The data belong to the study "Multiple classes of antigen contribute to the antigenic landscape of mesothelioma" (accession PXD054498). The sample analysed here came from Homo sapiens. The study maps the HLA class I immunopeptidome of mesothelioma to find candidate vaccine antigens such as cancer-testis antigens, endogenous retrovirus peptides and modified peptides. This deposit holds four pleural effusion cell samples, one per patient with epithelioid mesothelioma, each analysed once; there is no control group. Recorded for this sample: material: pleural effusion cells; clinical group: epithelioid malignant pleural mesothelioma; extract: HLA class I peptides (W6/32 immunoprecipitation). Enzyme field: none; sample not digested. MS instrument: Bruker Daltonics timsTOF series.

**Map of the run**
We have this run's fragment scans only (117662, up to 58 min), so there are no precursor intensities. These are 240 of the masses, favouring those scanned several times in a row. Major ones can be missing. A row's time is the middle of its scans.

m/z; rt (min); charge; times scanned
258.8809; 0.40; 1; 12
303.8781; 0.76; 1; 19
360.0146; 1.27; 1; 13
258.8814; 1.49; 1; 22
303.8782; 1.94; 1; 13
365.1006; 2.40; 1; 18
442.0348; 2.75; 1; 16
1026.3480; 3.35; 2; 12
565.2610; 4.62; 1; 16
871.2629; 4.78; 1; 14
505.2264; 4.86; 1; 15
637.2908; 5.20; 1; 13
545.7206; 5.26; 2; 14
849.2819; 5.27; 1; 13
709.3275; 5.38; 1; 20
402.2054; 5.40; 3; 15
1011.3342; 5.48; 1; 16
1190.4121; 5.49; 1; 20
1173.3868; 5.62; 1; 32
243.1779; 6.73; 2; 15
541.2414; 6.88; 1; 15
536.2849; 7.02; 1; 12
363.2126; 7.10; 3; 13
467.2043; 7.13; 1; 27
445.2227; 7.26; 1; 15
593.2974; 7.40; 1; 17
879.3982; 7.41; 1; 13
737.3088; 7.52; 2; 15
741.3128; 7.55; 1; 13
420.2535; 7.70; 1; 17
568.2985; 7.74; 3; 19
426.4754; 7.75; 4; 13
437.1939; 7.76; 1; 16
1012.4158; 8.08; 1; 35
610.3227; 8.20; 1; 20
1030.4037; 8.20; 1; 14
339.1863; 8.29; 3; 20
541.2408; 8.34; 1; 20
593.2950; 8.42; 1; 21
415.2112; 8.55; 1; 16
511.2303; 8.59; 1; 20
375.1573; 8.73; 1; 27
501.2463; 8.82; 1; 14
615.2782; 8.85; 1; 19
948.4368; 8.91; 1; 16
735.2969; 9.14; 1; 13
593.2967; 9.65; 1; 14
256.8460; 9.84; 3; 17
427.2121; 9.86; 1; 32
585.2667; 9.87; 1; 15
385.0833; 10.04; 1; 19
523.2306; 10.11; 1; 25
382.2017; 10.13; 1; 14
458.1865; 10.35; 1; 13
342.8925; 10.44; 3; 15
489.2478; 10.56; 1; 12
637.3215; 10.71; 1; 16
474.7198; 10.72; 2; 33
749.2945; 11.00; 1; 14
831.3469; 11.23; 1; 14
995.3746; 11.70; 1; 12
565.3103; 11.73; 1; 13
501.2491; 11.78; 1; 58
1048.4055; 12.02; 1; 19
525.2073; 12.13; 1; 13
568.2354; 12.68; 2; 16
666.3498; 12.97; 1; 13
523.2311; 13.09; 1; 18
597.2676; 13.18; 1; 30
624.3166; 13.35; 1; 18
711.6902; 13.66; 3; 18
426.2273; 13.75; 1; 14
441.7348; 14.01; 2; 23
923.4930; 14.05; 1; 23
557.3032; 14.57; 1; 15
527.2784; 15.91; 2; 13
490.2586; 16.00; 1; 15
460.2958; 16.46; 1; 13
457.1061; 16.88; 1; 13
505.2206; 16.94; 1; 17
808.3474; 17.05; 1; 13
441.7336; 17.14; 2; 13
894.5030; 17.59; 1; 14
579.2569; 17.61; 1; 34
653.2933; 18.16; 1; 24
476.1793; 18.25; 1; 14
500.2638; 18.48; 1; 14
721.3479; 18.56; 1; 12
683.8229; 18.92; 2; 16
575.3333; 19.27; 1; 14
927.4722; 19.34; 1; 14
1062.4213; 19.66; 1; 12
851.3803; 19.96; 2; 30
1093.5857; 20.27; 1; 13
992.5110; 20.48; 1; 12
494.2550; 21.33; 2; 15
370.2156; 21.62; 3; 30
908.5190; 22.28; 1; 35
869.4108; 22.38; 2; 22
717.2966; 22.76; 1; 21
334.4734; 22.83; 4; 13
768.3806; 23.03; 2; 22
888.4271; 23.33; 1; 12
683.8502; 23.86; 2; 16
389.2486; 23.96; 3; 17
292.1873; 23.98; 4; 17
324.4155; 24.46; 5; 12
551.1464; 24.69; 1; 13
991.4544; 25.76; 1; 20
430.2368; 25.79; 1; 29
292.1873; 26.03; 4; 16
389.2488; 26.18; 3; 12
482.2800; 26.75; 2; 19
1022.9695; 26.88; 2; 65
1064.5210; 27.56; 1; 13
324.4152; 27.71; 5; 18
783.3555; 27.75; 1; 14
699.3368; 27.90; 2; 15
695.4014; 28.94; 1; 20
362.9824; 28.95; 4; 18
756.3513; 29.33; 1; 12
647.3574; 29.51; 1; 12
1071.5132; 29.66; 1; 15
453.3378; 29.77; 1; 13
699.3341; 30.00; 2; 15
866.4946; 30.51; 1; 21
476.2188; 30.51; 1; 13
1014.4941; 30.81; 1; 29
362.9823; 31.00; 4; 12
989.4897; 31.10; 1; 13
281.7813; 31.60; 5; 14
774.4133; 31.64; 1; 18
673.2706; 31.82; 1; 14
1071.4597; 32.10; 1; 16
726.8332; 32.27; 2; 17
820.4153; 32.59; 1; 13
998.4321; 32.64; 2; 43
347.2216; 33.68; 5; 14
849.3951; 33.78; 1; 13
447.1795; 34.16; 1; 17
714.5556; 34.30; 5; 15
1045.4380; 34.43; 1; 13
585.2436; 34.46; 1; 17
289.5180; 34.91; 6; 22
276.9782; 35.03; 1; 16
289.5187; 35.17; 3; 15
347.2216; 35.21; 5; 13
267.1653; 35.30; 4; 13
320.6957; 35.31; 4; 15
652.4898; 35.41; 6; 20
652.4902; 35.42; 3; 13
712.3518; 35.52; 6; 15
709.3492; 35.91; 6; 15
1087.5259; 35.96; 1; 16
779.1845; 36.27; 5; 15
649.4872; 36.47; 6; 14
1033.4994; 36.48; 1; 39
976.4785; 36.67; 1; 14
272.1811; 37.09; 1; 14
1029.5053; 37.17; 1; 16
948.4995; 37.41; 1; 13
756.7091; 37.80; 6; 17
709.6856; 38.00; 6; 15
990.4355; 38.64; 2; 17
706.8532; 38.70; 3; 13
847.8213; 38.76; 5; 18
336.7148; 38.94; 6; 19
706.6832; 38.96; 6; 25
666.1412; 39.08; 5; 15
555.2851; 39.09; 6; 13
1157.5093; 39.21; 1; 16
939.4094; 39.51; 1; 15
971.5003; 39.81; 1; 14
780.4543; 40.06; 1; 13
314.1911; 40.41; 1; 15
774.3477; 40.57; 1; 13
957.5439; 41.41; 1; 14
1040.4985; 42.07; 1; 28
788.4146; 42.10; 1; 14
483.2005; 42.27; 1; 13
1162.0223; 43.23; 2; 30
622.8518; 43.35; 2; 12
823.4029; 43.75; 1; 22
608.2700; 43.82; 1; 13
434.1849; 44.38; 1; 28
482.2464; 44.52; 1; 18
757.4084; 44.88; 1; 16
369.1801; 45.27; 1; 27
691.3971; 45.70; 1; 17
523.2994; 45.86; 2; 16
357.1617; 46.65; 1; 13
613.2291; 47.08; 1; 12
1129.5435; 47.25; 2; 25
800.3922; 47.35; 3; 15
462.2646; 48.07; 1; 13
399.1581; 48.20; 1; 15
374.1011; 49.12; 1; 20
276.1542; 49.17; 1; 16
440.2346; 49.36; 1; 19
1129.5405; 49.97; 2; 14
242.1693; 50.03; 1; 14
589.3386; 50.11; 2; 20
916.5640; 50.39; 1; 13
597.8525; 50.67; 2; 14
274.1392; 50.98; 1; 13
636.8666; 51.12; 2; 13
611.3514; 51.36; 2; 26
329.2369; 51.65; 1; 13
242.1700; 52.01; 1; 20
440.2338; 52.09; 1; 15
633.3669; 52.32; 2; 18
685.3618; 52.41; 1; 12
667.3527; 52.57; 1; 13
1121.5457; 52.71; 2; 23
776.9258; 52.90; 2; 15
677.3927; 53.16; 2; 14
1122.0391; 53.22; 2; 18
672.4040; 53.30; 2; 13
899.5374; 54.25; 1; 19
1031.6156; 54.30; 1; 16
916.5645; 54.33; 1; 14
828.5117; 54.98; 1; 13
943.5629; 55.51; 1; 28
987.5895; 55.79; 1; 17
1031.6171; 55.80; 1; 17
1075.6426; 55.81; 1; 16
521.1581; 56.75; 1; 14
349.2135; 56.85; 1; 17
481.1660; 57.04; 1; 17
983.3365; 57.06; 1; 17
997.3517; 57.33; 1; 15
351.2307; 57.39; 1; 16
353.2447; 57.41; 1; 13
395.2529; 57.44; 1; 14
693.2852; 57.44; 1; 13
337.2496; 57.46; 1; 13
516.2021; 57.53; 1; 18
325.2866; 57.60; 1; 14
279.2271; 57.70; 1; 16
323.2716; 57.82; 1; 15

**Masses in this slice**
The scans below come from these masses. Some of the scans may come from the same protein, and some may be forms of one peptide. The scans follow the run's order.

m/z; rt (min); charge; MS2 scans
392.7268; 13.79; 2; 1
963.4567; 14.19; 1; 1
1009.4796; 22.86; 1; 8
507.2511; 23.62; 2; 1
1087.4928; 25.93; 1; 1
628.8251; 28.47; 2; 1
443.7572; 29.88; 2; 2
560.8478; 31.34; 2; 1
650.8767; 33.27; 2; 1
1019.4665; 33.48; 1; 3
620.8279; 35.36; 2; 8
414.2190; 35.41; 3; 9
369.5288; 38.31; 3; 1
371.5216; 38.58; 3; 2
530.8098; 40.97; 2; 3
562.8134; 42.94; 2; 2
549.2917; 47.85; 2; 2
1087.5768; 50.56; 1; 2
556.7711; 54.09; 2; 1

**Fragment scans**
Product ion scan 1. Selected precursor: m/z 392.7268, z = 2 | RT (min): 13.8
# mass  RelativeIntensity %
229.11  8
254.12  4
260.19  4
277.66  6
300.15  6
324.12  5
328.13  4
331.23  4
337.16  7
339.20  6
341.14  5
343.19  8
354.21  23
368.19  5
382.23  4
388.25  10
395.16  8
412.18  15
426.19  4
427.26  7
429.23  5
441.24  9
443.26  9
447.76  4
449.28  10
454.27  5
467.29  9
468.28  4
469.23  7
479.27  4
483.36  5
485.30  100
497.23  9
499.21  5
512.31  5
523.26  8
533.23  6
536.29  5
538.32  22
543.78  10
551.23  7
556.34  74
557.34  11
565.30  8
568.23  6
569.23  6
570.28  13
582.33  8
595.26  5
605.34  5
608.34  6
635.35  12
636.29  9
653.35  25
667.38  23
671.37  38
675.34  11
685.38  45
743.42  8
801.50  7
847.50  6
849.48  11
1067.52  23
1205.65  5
Suggested sequence: VEAPGAKL (prob. 99%)
Protein: Protein AHNAK2 (AHNAK2, Q8IVF2)
Annotation:
mz,ion
229.11,b2
260.19,y2
300.15,b3
331.23,y3
343.19,y7 2+
354.21,PGAK internal
388.25,y4
468.28,y5-NH3
485.30,y5
556.34,y6
557.34,y6 isotope
635.35,b7-H2O
653.35,b7
667.38,y7-H2O
685.38,y7

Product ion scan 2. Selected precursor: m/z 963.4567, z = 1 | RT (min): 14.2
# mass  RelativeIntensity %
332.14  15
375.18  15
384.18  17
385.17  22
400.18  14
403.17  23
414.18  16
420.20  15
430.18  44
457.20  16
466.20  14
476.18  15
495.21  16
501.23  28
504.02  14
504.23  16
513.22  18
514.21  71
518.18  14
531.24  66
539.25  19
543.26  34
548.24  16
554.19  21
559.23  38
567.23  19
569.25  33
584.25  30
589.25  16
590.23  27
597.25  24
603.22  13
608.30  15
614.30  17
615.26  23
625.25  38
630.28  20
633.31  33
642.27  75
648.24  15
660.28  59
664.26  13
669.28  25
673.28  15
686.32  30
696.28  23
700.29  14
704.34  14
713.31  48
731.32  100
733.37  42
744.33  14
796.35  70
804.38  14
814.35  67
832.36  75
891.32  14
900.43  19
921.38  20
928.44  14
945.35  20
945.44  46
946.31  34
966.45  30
Suggested sequence: TETAQEATL (prob. 99%)
Protein: Telomerase protein component 1 (TEP1, Q99973)
Annotation:
mz,ion
332.14,b3
375.18,a4
385.17,b4-H2O
400.18,AQEA internal
403.17,b4
430.18,ETAQ internal
513.22,b5-H2O
514.21,b5-NH3
531.24,b5
614.30,y6-H2O
642.27,b6-H2O
660.28,b6
713.31,b7-H2O
731.32,b7
733.37,y7
804.38,a8
814.35,b8-H2O
832.36,b8
945.44,precursor-H2O

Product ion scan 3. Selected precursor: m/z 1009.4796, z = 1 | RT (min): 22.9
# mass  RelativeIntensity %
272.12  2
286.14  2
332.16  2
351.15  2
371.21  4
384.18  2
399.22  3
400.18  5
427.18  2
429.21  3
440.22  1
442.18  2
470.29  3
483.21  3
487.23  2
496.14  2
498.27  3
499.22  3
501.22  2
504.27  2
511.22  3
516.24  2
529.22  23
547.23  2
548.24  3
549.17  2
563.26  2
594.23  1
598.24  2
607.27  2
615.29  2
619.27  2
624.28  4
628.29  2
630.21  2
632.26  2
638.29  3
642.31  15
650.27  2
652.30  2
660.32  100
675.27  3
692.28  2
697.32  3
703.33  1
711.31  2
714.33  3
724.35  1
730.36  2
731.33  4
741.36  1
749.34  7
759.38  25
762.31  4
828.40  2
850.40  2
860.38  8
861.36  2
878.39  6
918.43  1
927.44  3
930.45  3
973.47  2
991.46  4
Suggested sequence: YSVPSSQEL (prob. 99%)
Protein: E3 ubiquitin-protein ligase TM129 (TMEM129, A0AVI4)
Annotation:
mz,ion
400.18,PSSQ internal
429.21,b4-H2O
516.24,b5-H2O
529.22,PSSQE internal
563.26,y5
642.31,y6-H2O
660.32,y6
731.33,b7-H2O
741.36,y7-H2O
749.34,b7
759.38,y7
828.40,y8-H2O
850.40,a8
860.38,b8-H2O
861.36,b8-NH3
878.39,b8
991.46,precursor-H2O

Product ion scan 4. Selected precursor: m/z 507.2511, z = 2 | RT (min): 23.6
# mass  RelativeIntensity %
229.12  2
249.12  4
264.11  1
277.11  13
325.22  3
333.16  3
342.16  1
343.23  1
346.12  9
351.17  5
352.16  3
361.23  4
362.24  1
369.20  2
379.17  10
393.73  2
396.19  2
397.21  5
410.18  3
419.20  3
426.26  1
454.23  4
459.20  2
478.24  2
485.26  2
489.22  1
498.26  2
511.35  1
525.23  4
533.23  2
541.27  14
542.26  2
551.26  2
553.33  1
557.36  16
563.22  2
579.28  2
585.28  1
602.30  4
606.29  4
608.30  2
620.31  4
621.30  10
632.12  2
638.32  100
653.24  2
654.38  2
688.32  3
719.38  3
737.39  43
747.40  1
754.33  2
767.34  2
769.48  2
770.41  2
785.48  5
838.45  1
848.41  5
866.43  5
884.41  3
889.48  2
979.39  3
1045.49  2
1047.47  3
Suggested sequence: FEVPSGHQL (prob. 99%)
Protein: Protein AHNAK2 (AHNAK2, Q8IVF2)
Annotation:
mz,ion
249.12,a2
277.11,b2
369.20,y7 2+
379.17,PSGH internal
397.21,y3
410.18,SGHQ internal
454.23,y4
498.26,precursor-H2O 2+
541.27,y5
542.26,b5-H2O
620.31,y6-H2O
621.30,y6-NH3
638.32,y6
719.38,y7-H2O
737.39,y7
754.33,b7
848.41,y8-H2O
866.43,y8

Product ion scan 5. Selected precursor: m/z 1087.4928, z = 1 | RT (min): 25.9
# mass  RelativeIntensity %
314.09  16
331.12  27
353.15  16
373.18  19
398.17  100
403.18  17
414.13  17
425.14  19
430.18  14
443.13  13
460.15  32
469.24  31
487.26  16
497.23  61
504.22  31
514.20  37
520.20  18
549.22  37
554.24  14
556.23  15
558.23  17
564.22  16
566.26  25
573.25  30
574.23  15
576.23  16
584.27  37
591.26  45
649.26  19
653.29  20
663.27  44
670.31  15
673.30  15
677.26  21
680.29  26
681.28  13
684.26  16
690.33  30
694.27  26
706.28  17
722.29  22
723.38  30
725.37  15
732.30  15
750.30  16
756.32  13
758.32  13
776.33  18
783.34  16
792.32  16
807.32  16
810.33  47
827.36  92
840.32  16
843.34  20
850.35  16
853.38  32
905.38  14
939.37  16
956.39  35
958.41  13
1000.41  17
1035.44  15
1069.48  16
Suggested sequence: AYYVSNEEL (prob. 99%)
Protein: Elongation factor 1-gamma (EEF1G, P26641)
Annotation:
mz,ion
331.12,SNE internal
398.17,b3
430.18,VSNE internal
469.24,a4
497.23,b4
504.22,y4
566.26,b5-H2O
573.25,y5-H2O
574.23,y5-NH3
584.27,b5
591.26,y5
673.30,y6-NH3
680.29,b6-H2O
681.28,b6-NH3
690.33,y6
810.33,b7-NH3
827.36,b7
853.38,y7
939.37,b8-NH3
956.39,b8
1069.48,precursor-H2O

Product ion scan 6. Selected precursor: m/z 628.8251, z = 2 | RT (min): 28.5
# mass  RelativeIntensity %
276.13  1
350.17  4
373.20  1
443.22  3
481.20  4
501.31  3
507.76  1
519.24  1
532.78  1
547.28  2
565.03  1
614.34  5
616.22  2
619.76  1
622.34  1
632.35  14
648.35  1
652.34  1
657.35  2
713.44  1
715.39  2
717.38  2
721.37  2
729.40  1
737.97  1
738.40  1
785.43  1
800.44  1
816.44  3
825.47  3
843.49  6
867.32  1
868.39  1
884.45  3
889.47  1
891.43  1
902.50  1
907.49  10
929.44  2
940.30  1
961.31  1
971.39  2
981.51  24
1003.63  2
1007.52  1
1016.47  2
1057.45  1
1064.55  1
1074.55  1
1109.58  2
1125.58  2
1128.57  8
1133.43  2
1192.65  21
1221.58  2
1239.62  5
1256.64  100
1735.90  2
Suggested sequence: KM[Oxidation]PKFKMPSF (prob. 99%)
Protein: Protein AHNAK2 (AHNAK2, Q8IVF2)
Annotation:
mz,ion
276.13,b2
350.17,y3
373.20,b3
481.20,y4
501.31,PKFK internal
632.35,PKFKM internal
648.35,b5
729.40,PKFKMP internal
843.49,b7-CH4SO
884.45,y7
889.47,b7-H2O
907.49,b7
981.51,y8
1064.55,y9-CH4SO
1074.55,b9-NH3
1128.57,y9
1256.64,precursor

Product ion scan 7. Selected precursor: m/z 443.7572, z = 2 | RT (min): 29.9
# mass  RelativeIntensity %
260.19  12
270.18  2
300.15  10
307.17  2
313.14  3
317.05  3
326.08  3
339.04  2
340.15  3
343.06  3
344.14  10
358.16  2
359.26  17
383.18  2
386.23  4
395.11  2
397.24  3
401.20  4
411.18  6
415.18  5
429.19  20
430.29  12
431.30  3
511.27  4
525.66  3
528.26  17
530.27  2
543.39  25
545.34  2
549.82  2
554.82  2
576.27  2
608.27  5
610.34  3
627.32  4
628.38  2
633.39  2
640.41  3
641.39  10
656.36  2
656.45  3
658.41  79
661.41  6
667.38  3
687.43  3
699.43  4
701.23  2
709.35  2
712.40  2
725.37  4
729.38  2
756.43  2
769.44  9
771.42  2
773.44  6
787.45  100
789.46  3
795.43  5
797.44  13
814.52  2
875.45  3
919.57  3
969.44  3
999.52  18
Suggested sequence: VEDLAVKL (prob. 90%)
Protein: Telomerase protein component 1 (TEP1, Q99973)
Annotation:
mz,ion
260.19,y2
300.15,DLA internal
340.15,EDL-H2O internal
344.14,b3
358.16,EDL internal
359.26,y3
429.19,EDLA internal
430.29,y4
431.30,y4 isotope
528.26,b5
543.39,y5
627.32,b6
640.41,y6-H2O
641.39,y6-NH3
658.41,y6
769.44,y7-H2O
787.45,y7

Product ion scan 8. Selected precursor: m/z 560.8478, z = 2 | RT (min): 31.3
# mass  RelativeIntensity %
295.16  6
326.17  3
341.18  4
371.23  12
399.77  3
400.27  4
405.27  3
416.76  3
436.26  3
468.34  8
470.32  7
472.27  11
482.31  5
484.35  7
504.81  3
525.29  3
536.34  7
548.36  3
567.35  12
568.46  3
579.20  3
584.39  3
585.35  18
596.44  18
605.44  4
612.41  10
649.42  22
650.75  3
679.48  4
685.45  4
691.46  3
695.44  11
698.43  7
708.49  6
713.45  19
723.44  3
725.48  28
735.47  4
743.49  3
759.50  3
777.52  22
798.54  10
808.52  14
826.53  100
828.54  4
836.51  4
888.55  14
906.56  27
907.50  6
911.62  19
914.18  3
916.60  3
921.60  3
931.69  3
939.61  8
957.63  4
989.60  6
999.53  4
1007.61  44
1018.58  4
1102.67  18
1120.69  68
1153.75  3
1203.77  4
Suggested sequence: LTEKLKLLY (prob. 99%)
Protein: TBC1 domain family member 9 (TBC1D9, Q6ZT07)
Annotation:
mz,ion
295.16,y2
326.17,b3-H2O
371.23,EKL internal
405.27,b7-NH3 2+
470.32,b8 2+
472.27,b4
536.34,y4
567.35,b5-H2O
585.35,b5
649.42,y5
685.45,a6
695.44,b6-H2O
713.45,b6
777.52,y6
798.54,a7
808.52,b7-H2O
826.53,b7
888.55,y7-H2O
906.56,y7
911.62,a8
921.60,b8-H2O
939.61,b8
989.60,y8-H2O
1007.61,y8
1120.69,precursor

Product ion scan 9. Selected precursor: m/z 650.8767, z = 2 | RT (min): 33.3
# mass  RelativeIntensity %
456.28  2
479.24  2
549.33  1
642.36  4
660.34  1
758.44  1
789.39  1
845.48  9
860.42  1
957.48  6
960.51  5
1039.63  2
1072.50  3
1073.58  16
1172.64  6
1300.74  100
Suggested sequence: KVIDKRLWGW (prob. 99%)
Protein: Activating signal cointegrator 1 complex subunit 3 (ASCC3, Q8N3C0)
Annotation:
mz,ion
456.28,b4
642.36,precursor-NH3 2+
845.48,y6
960.51,y7
1039.63,b8
1073.58,y8
1172.64,y9
1300.74,precursor

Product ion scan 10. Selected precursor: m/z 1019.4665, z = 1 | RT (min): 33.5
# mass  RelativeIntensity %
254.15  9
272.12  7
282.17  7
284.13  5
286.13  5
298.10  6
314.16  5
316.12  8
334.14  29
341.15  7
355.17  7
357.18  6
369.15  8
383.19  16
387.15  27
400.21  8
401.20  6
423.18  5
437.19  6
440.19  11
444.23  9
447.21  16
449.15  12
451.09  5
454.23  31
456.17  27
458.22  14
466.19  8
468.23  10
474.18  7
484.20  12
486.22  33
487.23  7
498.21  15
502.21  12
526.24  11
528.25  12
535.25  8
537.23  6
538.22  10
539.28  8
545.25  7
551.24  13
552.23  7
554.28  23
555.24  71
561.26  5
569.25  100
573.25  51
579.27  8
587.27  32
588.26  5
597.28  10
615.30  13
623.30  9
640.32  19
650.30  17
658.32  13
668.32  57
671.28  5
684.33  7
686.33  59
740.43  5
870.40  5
Suggested sequence: AEADVSLPSM (prob. 99%)
Protein: Protein AHNAK2 (AHNAK2, Q8IVF2)
Annotation:
mz,ion
272.12,b3
316.12,y3-H2O
334.14,y3
387.15,b4
447.21,y4
458.22,a5
486.22,b5
487.23,b5 isotope
545.25,a6
555.24,b6-H2O
573.25,b6
615.30,y6-H2O
668.32,b7-H2O
686.33,b7
870.40,b9

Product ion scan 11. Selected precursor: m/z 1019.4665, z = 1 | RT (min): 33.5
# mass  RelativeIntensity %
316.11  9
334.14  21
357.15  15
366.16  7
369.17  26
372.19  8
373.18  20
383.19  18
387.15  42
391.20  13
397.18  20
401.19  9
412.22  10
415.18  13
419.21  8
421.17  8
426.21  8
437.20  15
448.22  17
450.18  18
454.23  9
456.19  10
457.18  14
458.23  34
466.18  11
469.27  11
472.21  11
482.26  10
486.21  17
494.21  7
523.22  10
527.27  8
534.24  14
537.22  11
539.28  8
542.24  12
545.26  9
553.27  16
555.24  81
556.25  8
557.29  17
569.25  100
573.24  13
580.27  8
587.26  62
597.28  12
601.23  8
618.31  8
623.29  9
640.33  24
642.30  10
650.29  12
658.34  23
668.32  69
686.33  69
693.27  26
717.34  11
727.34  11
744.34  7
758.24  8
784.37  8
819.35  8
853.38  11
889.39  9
The same precursor as scan 10 and at about the same time. Shared peaks include that scan's b4, b5, b6, b7 and y3.
Suggested sequence: AEADVSLPSM (prob. 90%)
Protein: Protein AHNAK2 (AHNAK2, Q8IVF2)
Annotation:
mz,ion
316.11,EAD internal
334.14,y3
387.15,b4
415.18,EADV internal
486.21,b5
534.24,y5
555.24,b6-H2O
556.25,b6-H2O isotope
573.24,b6
658.34,a7
668.32,b7-H2O
686.33,b7

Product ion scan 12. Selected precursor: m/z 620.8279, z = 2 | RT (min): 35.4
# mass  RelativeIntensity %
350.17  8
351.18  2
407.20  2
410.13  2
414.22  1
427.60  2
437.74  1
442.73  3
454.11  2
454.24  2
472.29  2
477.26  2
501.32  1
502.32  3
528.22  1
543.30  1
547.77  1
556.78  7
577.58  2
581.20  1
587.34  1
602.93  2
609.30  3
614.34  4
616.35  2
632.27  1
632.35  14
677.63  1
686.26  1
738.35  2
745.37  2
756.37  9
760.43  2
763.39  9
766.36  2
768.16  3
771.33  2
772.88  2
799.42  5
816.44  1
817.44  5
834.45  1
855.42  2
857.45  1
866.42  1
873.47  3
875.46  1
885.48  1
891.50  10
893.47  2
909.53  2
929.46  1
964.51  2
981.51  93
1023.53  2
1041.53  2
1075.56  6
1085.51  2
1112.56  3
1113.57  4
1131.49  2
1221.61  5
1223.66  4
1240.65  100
Against scan 6, this peptide measures about 15.99 Da lighter. The peaks in common include scan 6's y3 and y8. Moved by the same mass: that scan's b5 to 632.35, b7 to 891.50, y9 to 1112.56.
Suggested sequence: KMPKFKMPSF (prob. 99%)
Protein: Protein AHNAK2 (AHNAK2, Q8IVF2)
Annotation:
mz,ion
350.17,y3
407.20,FKM internal
437.74,b7-NH3 2+
442.73,y7 2+
501.32,PKFK internal
547.77,y9-H2O 2+
556.78,y9 2+
609.30,y5
614.34,b5-H2O
632.35,b5
738.35,y6-H2O
756.37,y6
760.43,b6
873.47,b7-H2O
891.50,b7
964.51,y8-NH3
981.51,y8
1075.56,b9
1112.56,y9
1240.65,precursor

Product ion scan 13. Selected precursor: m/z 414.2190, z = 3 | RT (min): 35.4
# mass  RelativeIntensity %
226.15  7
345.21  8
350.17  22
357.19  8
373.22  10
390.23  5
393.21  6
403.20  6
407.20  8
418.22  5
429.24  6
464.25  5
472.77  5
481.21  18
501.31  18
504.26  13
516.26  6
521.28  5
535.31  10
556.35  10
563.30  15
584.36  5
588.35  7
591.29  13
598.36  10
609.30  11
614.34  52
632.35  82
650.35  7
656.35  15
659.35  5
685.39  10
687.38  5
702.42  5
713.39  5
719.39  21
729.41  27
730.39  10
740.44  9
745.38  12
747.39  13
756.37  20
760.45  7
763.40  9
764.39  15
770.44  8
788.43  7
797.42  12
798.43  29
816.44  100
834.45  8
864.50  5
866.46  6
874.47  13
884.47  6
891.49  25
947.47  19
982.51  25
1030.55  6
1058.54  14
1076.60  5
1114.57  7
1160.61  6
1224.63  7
The same neutral mass as scan 12, in a different charge state and at about the same time. Recurring here: that scan's b5, b6, b7, y3, y5 and y6.
Suggested sequence: KMPKFKMPSF (prob. 99%)
Protein: Protein AHNAK2 (AHNAK2, Q8IVF2)
Annotation:
mz,ion
350.17,y3
357.19,b3
373.22,PKF internal
407.20,FKM internal
481.21,y4
501.31,PKFK internal
504.26,MPKF internal
535.31,KFKM internal
591.29,y5-H2O
609.30,y5
614.34,b5-H2O
632.35,b5
729.41,PKFKMP internal
756.37,y6
760.45,b6
866.46,y7-H2O
874.47,b7-NH3
884.47,y7
891.49,b7
1058.54,b9-NH3

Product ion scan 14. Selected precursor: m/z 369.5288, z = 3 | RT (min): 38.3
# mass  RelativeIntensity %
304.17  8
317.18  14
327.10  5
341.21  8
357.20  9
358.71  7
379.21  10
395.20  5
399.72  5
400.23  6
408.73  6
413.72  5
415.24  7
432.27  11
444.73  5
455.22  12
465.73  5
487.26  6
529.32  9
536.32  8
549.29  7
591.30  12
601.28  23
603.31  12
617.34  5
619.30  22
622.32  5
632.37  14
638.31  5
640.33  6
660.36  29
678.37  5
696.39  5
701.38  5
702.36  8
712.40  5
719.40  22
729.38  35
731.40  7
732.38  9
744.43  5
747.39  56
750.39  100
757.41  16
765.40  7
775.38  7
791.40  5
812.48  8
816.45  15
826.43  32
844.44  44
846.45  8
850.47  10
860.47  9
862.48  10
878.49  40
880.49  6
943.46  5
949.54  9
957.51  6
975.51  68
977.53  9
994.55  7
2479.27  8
Suggested sequence: MPKFRMPSL (prob. 98%)
Protein: Protein AHNAK2 (AHNAK2, Q8IVF2)
Annotation:
mz,ion
357.20,b3
432.27,KFR internal
444.73,b7 2+
529.32,PKFR internal
603.31,y5
632.37,a5
660.36,b5
732.38,y6-H2O
750.39,y6
757.41,PKFRMP internal
791.40,b6
860.47,y7-H2O
878.49,y7
957.51,b8-H2O
975.51,b8

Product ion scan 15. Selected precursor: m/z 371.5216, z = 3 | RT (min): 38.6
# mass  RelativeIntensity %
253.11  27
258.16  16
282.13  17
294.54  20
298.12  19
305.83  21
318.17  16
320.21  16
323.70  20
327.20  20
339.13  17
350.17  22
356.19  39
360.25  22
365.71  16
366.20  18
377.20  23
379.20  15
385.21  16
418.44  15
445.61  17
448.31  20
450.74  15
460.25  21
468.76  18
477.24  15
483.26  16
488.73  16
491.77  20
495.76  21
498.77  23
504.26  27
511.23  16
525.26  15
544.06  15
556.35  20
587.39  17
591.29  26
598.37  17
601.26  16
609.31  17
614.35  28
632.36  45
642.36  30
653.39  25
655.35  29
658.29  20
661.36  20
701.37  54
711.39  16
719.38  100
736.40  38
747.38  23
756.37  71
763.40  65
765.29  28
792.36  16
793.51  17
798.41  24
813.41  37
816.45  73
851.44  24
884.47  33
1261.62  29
Relative to scan 13, the neutral mass is about 128.09 Da lighter. The peaks in common include that scan's y3, y5, y6 and y7. Shifted by that mass: that scan's b5 to 504.26 (b4 here), b6 to 632.36 (b5 here), b7 to 763.40 (b6 here).
Suggested sequence: MPKFKMPSF (prob. 99%)
Protein: Protein AHNAK2 (AHNAK2, Q8IVF2)
Annotation:
mz,ion
253.11,y2
350.17,y3
504.26,b4
591.29,y5-H2O
609.31,y5
614.35,b5-H2O
632.36,b5
756.37,y6
763.40,b6
884.47,y7

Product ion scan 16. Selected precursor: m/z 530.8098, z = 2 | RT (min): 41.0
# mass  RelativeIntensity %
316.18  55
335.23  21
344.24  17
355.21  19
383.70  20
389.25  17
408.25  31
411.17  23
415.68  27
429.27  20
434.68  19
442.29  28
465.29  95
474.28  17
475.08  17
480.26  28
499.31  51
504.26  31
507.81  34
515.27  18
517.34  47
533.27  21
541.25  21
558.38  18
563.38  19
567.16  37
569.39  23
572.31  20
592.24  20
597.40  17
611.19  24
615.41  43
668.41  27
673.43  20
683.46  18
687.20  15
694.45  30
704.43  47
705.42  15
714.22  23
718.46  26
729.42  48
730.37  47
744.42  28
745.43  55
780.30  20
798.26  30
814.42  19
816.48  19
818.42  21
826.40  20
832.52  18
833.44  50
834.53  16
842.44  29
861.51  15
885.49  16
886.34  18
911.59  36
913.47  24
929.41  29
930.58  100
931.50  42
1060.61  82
Suggested sequence: MPKFKIPSL (prob. 95%)
Protein: Protein AHNAK2 (AHNAK2, Q8IVF2)
Annotation:
mz,ion
316.18,y3
389.25,FKI internal
408.25,y7-NH3 2+
429.27,y4
465.29,y8 2+
504.26,b4
517.34,KFKI internal
704.43,y6
745.43,b6
832.52,y7
911.59,y8-H2O
1060.61,precursor

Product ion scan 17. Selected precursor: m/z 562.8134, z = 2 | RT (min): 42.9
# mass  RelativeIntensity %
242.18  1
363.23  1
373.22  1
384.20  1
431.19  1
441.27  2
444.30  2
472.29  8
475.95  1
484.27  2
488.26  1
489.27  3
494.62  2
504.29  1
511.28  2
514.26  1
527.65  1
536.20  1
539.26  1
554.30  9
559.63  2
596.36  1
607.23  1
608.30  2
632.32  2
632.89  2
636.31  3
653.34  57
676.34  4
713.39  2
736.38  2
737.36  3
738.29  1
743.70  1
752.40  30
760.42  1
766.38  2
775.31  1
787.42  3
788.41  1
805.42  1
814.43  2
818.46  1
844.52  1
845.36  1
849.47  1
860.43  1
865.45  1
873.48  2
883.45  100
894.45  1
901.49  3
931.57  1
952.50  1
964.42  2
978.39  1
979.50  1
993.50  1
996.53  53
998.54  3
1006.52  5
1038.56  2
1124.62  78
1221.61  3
Suggested sequence: KLMVPRFSF (prob. 90%)
Protein: Protein AHNAK2 (AHNAK2, Q8IVF2)
Annotation:
mz,ion
242.18,b2
363.23,b6 2+
373.22,b3
444.30,a4
472.29,b4
484.27,MVPR internal
488.26,PRFS internal
539.26,y4-NH3
554.30,precursor-NH3 2+
636.31,y5-NH3
653.34,y5
752.40,y6
865.45,y7-H2O
883.45,y7
979.50,y8-NH3
996.53,y8
1124.62,precursor

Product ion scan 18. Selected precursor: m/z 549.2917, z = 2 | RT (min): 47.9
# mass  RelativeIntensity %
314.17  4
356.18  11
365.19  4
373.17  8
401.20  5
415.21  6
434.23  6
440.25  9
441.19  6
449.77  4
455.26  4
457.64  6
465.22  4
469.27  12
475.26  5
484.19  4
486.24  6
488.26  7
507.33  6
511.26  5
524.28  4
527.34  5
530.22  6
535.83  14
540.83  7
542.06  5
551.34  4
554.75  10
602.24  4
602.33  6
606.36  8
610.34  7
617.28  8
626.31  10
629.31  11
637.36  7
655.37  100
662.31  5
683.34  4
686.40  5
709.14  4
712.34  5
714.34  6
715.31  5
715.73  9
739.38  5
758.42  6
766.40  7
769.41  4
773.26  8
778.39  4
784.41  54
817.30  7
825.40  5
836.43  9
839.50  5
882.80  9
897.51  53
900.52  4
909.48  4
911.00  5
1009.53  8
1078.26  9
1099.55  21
Suggested sequence: AELESVLSHL (prob. 99%)
Protein: MAD2L1-binding protein (MAD2L1BP, Q15013)
Annotation:
mz,ion
314.17,b3
356.18,y3
440.25,y8-H2O 2+
469.27,y4
530.22,b5
629.31,b6
637.36,y6-H2O
655.37,y6
766.40,y7-H2O
784.41,y7
897.51,y8

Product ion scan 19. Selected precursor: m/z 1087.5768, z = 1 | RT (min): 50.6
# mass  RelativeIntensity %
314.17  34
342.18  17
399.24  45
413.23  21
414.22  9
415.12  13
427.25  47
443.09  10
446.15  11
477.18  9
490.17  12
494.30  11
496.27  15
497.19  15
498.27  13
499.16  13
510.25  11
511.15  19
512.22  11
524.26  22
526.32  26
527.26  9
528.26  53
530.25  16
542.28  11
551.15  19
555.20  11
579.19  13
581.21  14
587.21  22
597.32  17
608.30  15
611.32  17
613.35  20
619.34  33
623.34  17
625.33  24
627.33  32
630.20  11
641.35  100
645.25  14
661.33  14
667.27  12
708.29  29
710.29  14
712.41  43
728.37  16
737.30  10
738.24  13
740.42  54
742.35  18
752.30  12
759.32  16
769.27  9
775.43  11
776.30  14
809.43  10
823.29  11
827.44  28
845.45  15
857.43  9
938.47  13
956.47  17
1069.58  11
Suggested sequence: IEALVDVSEL (prob. 99%)
Protein: Protein AHNAK2 (AHNAK2, Q8IVF2)
Annotation:
mz,ion
314.17,b3
413.23,EALV internal
427.25,b4
526.32,b5
613.35,a6
623.34,b6-H2O
641.35,b6
661.33,y6
712.41,a7
740.42,b7
809.43,b8-H2O
827.44,b8
845.45,y8
938.47,b9-H2O
956.47,b9
1069.58,precursor-H2O

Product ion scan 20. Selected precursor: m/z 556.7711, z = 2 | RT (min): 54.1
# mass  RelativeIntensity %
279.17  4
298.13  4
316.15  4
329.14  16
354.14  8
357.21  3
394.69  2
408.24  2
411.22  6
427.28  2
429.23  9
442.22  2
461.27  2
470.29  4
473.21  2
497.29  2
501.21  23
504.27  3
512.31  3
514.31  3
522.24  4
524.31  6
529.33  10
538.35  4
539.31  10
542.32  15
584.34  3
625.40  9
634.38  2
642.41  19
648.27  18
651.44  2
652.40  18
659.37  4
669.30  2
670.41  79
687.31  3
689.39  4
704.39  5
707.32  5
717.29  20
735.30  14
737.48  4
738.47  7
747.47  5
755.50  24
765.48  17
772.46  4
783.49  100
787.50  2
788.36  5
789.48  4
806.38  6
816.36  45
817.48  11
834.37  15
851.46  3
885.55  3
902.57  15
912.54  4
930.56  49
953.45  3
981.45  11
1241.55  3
Suggested sequence: SEHFFSVFL (prob. 99%)
Protein: TBC1 domain family member 9 (TBC1D9, Q6ZT07)
Annotation:
mz,ion
279.17,y2
354.14,b3
473.21,a4
501.21,b4
648.27,b5
707.32,a6
717.29,b6-H2O
735.30,b6
806.38,a7
816.36,b7-H2O
834.37,b7
953.45,a8
981.45,b8

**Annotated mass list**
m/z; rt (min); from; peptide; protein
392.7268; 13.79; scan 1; VEAPGAKL; AHNAK2
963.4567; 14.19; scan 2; TETAQEATL; TEP1
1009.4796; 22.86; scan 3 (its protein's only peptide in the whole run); YSVPSSQEL; TMEM129 (rests on one peptide)
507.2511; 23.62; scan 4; FEVPSGHQL; AHNAK2
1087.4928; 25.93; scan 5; AYYVSNEEL; EEF1G
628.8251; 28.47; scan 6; KM[Oxidation]PKFKMPSF; AHNAK2
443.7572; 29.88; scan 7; VEDLAVKL; TEP1
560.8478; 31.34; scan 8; LTEKLKLLY; TBC1D9
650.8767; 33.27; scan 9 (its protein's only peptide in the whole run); KVIDKRLWGW; ASCC3 (rests on one peptide)
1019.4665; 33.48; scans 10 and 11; AEADVSLPSM; AHNAK2
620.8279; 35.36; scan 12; KMPKFKMPSF; AHNAK2
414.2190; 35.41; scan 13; KMPKFKMPSF; AHNAK2
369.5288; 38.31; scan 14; MPKFRMPSL; AHNAK2
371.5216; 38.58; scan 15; MPKFKMPSF; AHNAK2
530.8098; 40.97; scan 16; MPKFKIPSL; AHNAK2
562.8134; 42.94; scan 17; KLMVPRFSF; AHNAK2
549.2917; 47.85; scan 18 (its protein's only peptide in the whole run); AELESVLSHL; MAD2L1BP (rests on one peptide)
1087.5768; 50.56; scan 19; IEALVDVSEL; AHNAK2
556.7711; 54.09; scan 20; SEHFFSVFL; TBC1D9

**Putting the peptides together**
- Scans 1, 4, 6, 10, 11, 12, 13, 14, 15, 16, 17 and 19: 9 peptides of Protein AHNAK2 (AHNAK2, Q8IVF2). These scans cover residues 582-590, 834-843, 1133-1140, 2667-2676, 3338-3347, 5192-5200, 5388-5396 and 5591-5599 of its 5795 residues.
- Scans 2 and 7: 2 peptides of Telomerase protein component 1 (TEP1, Q99973). These scans cover residues 181-189 and 218-225 of its 2627 residues.
- Scans 8 and 20: 2 peptides of TBC1 domain family member 9 (TBC1D9, Q6ZT07). These scans cover residues 228-236 and 923-931 of its 1266 residues.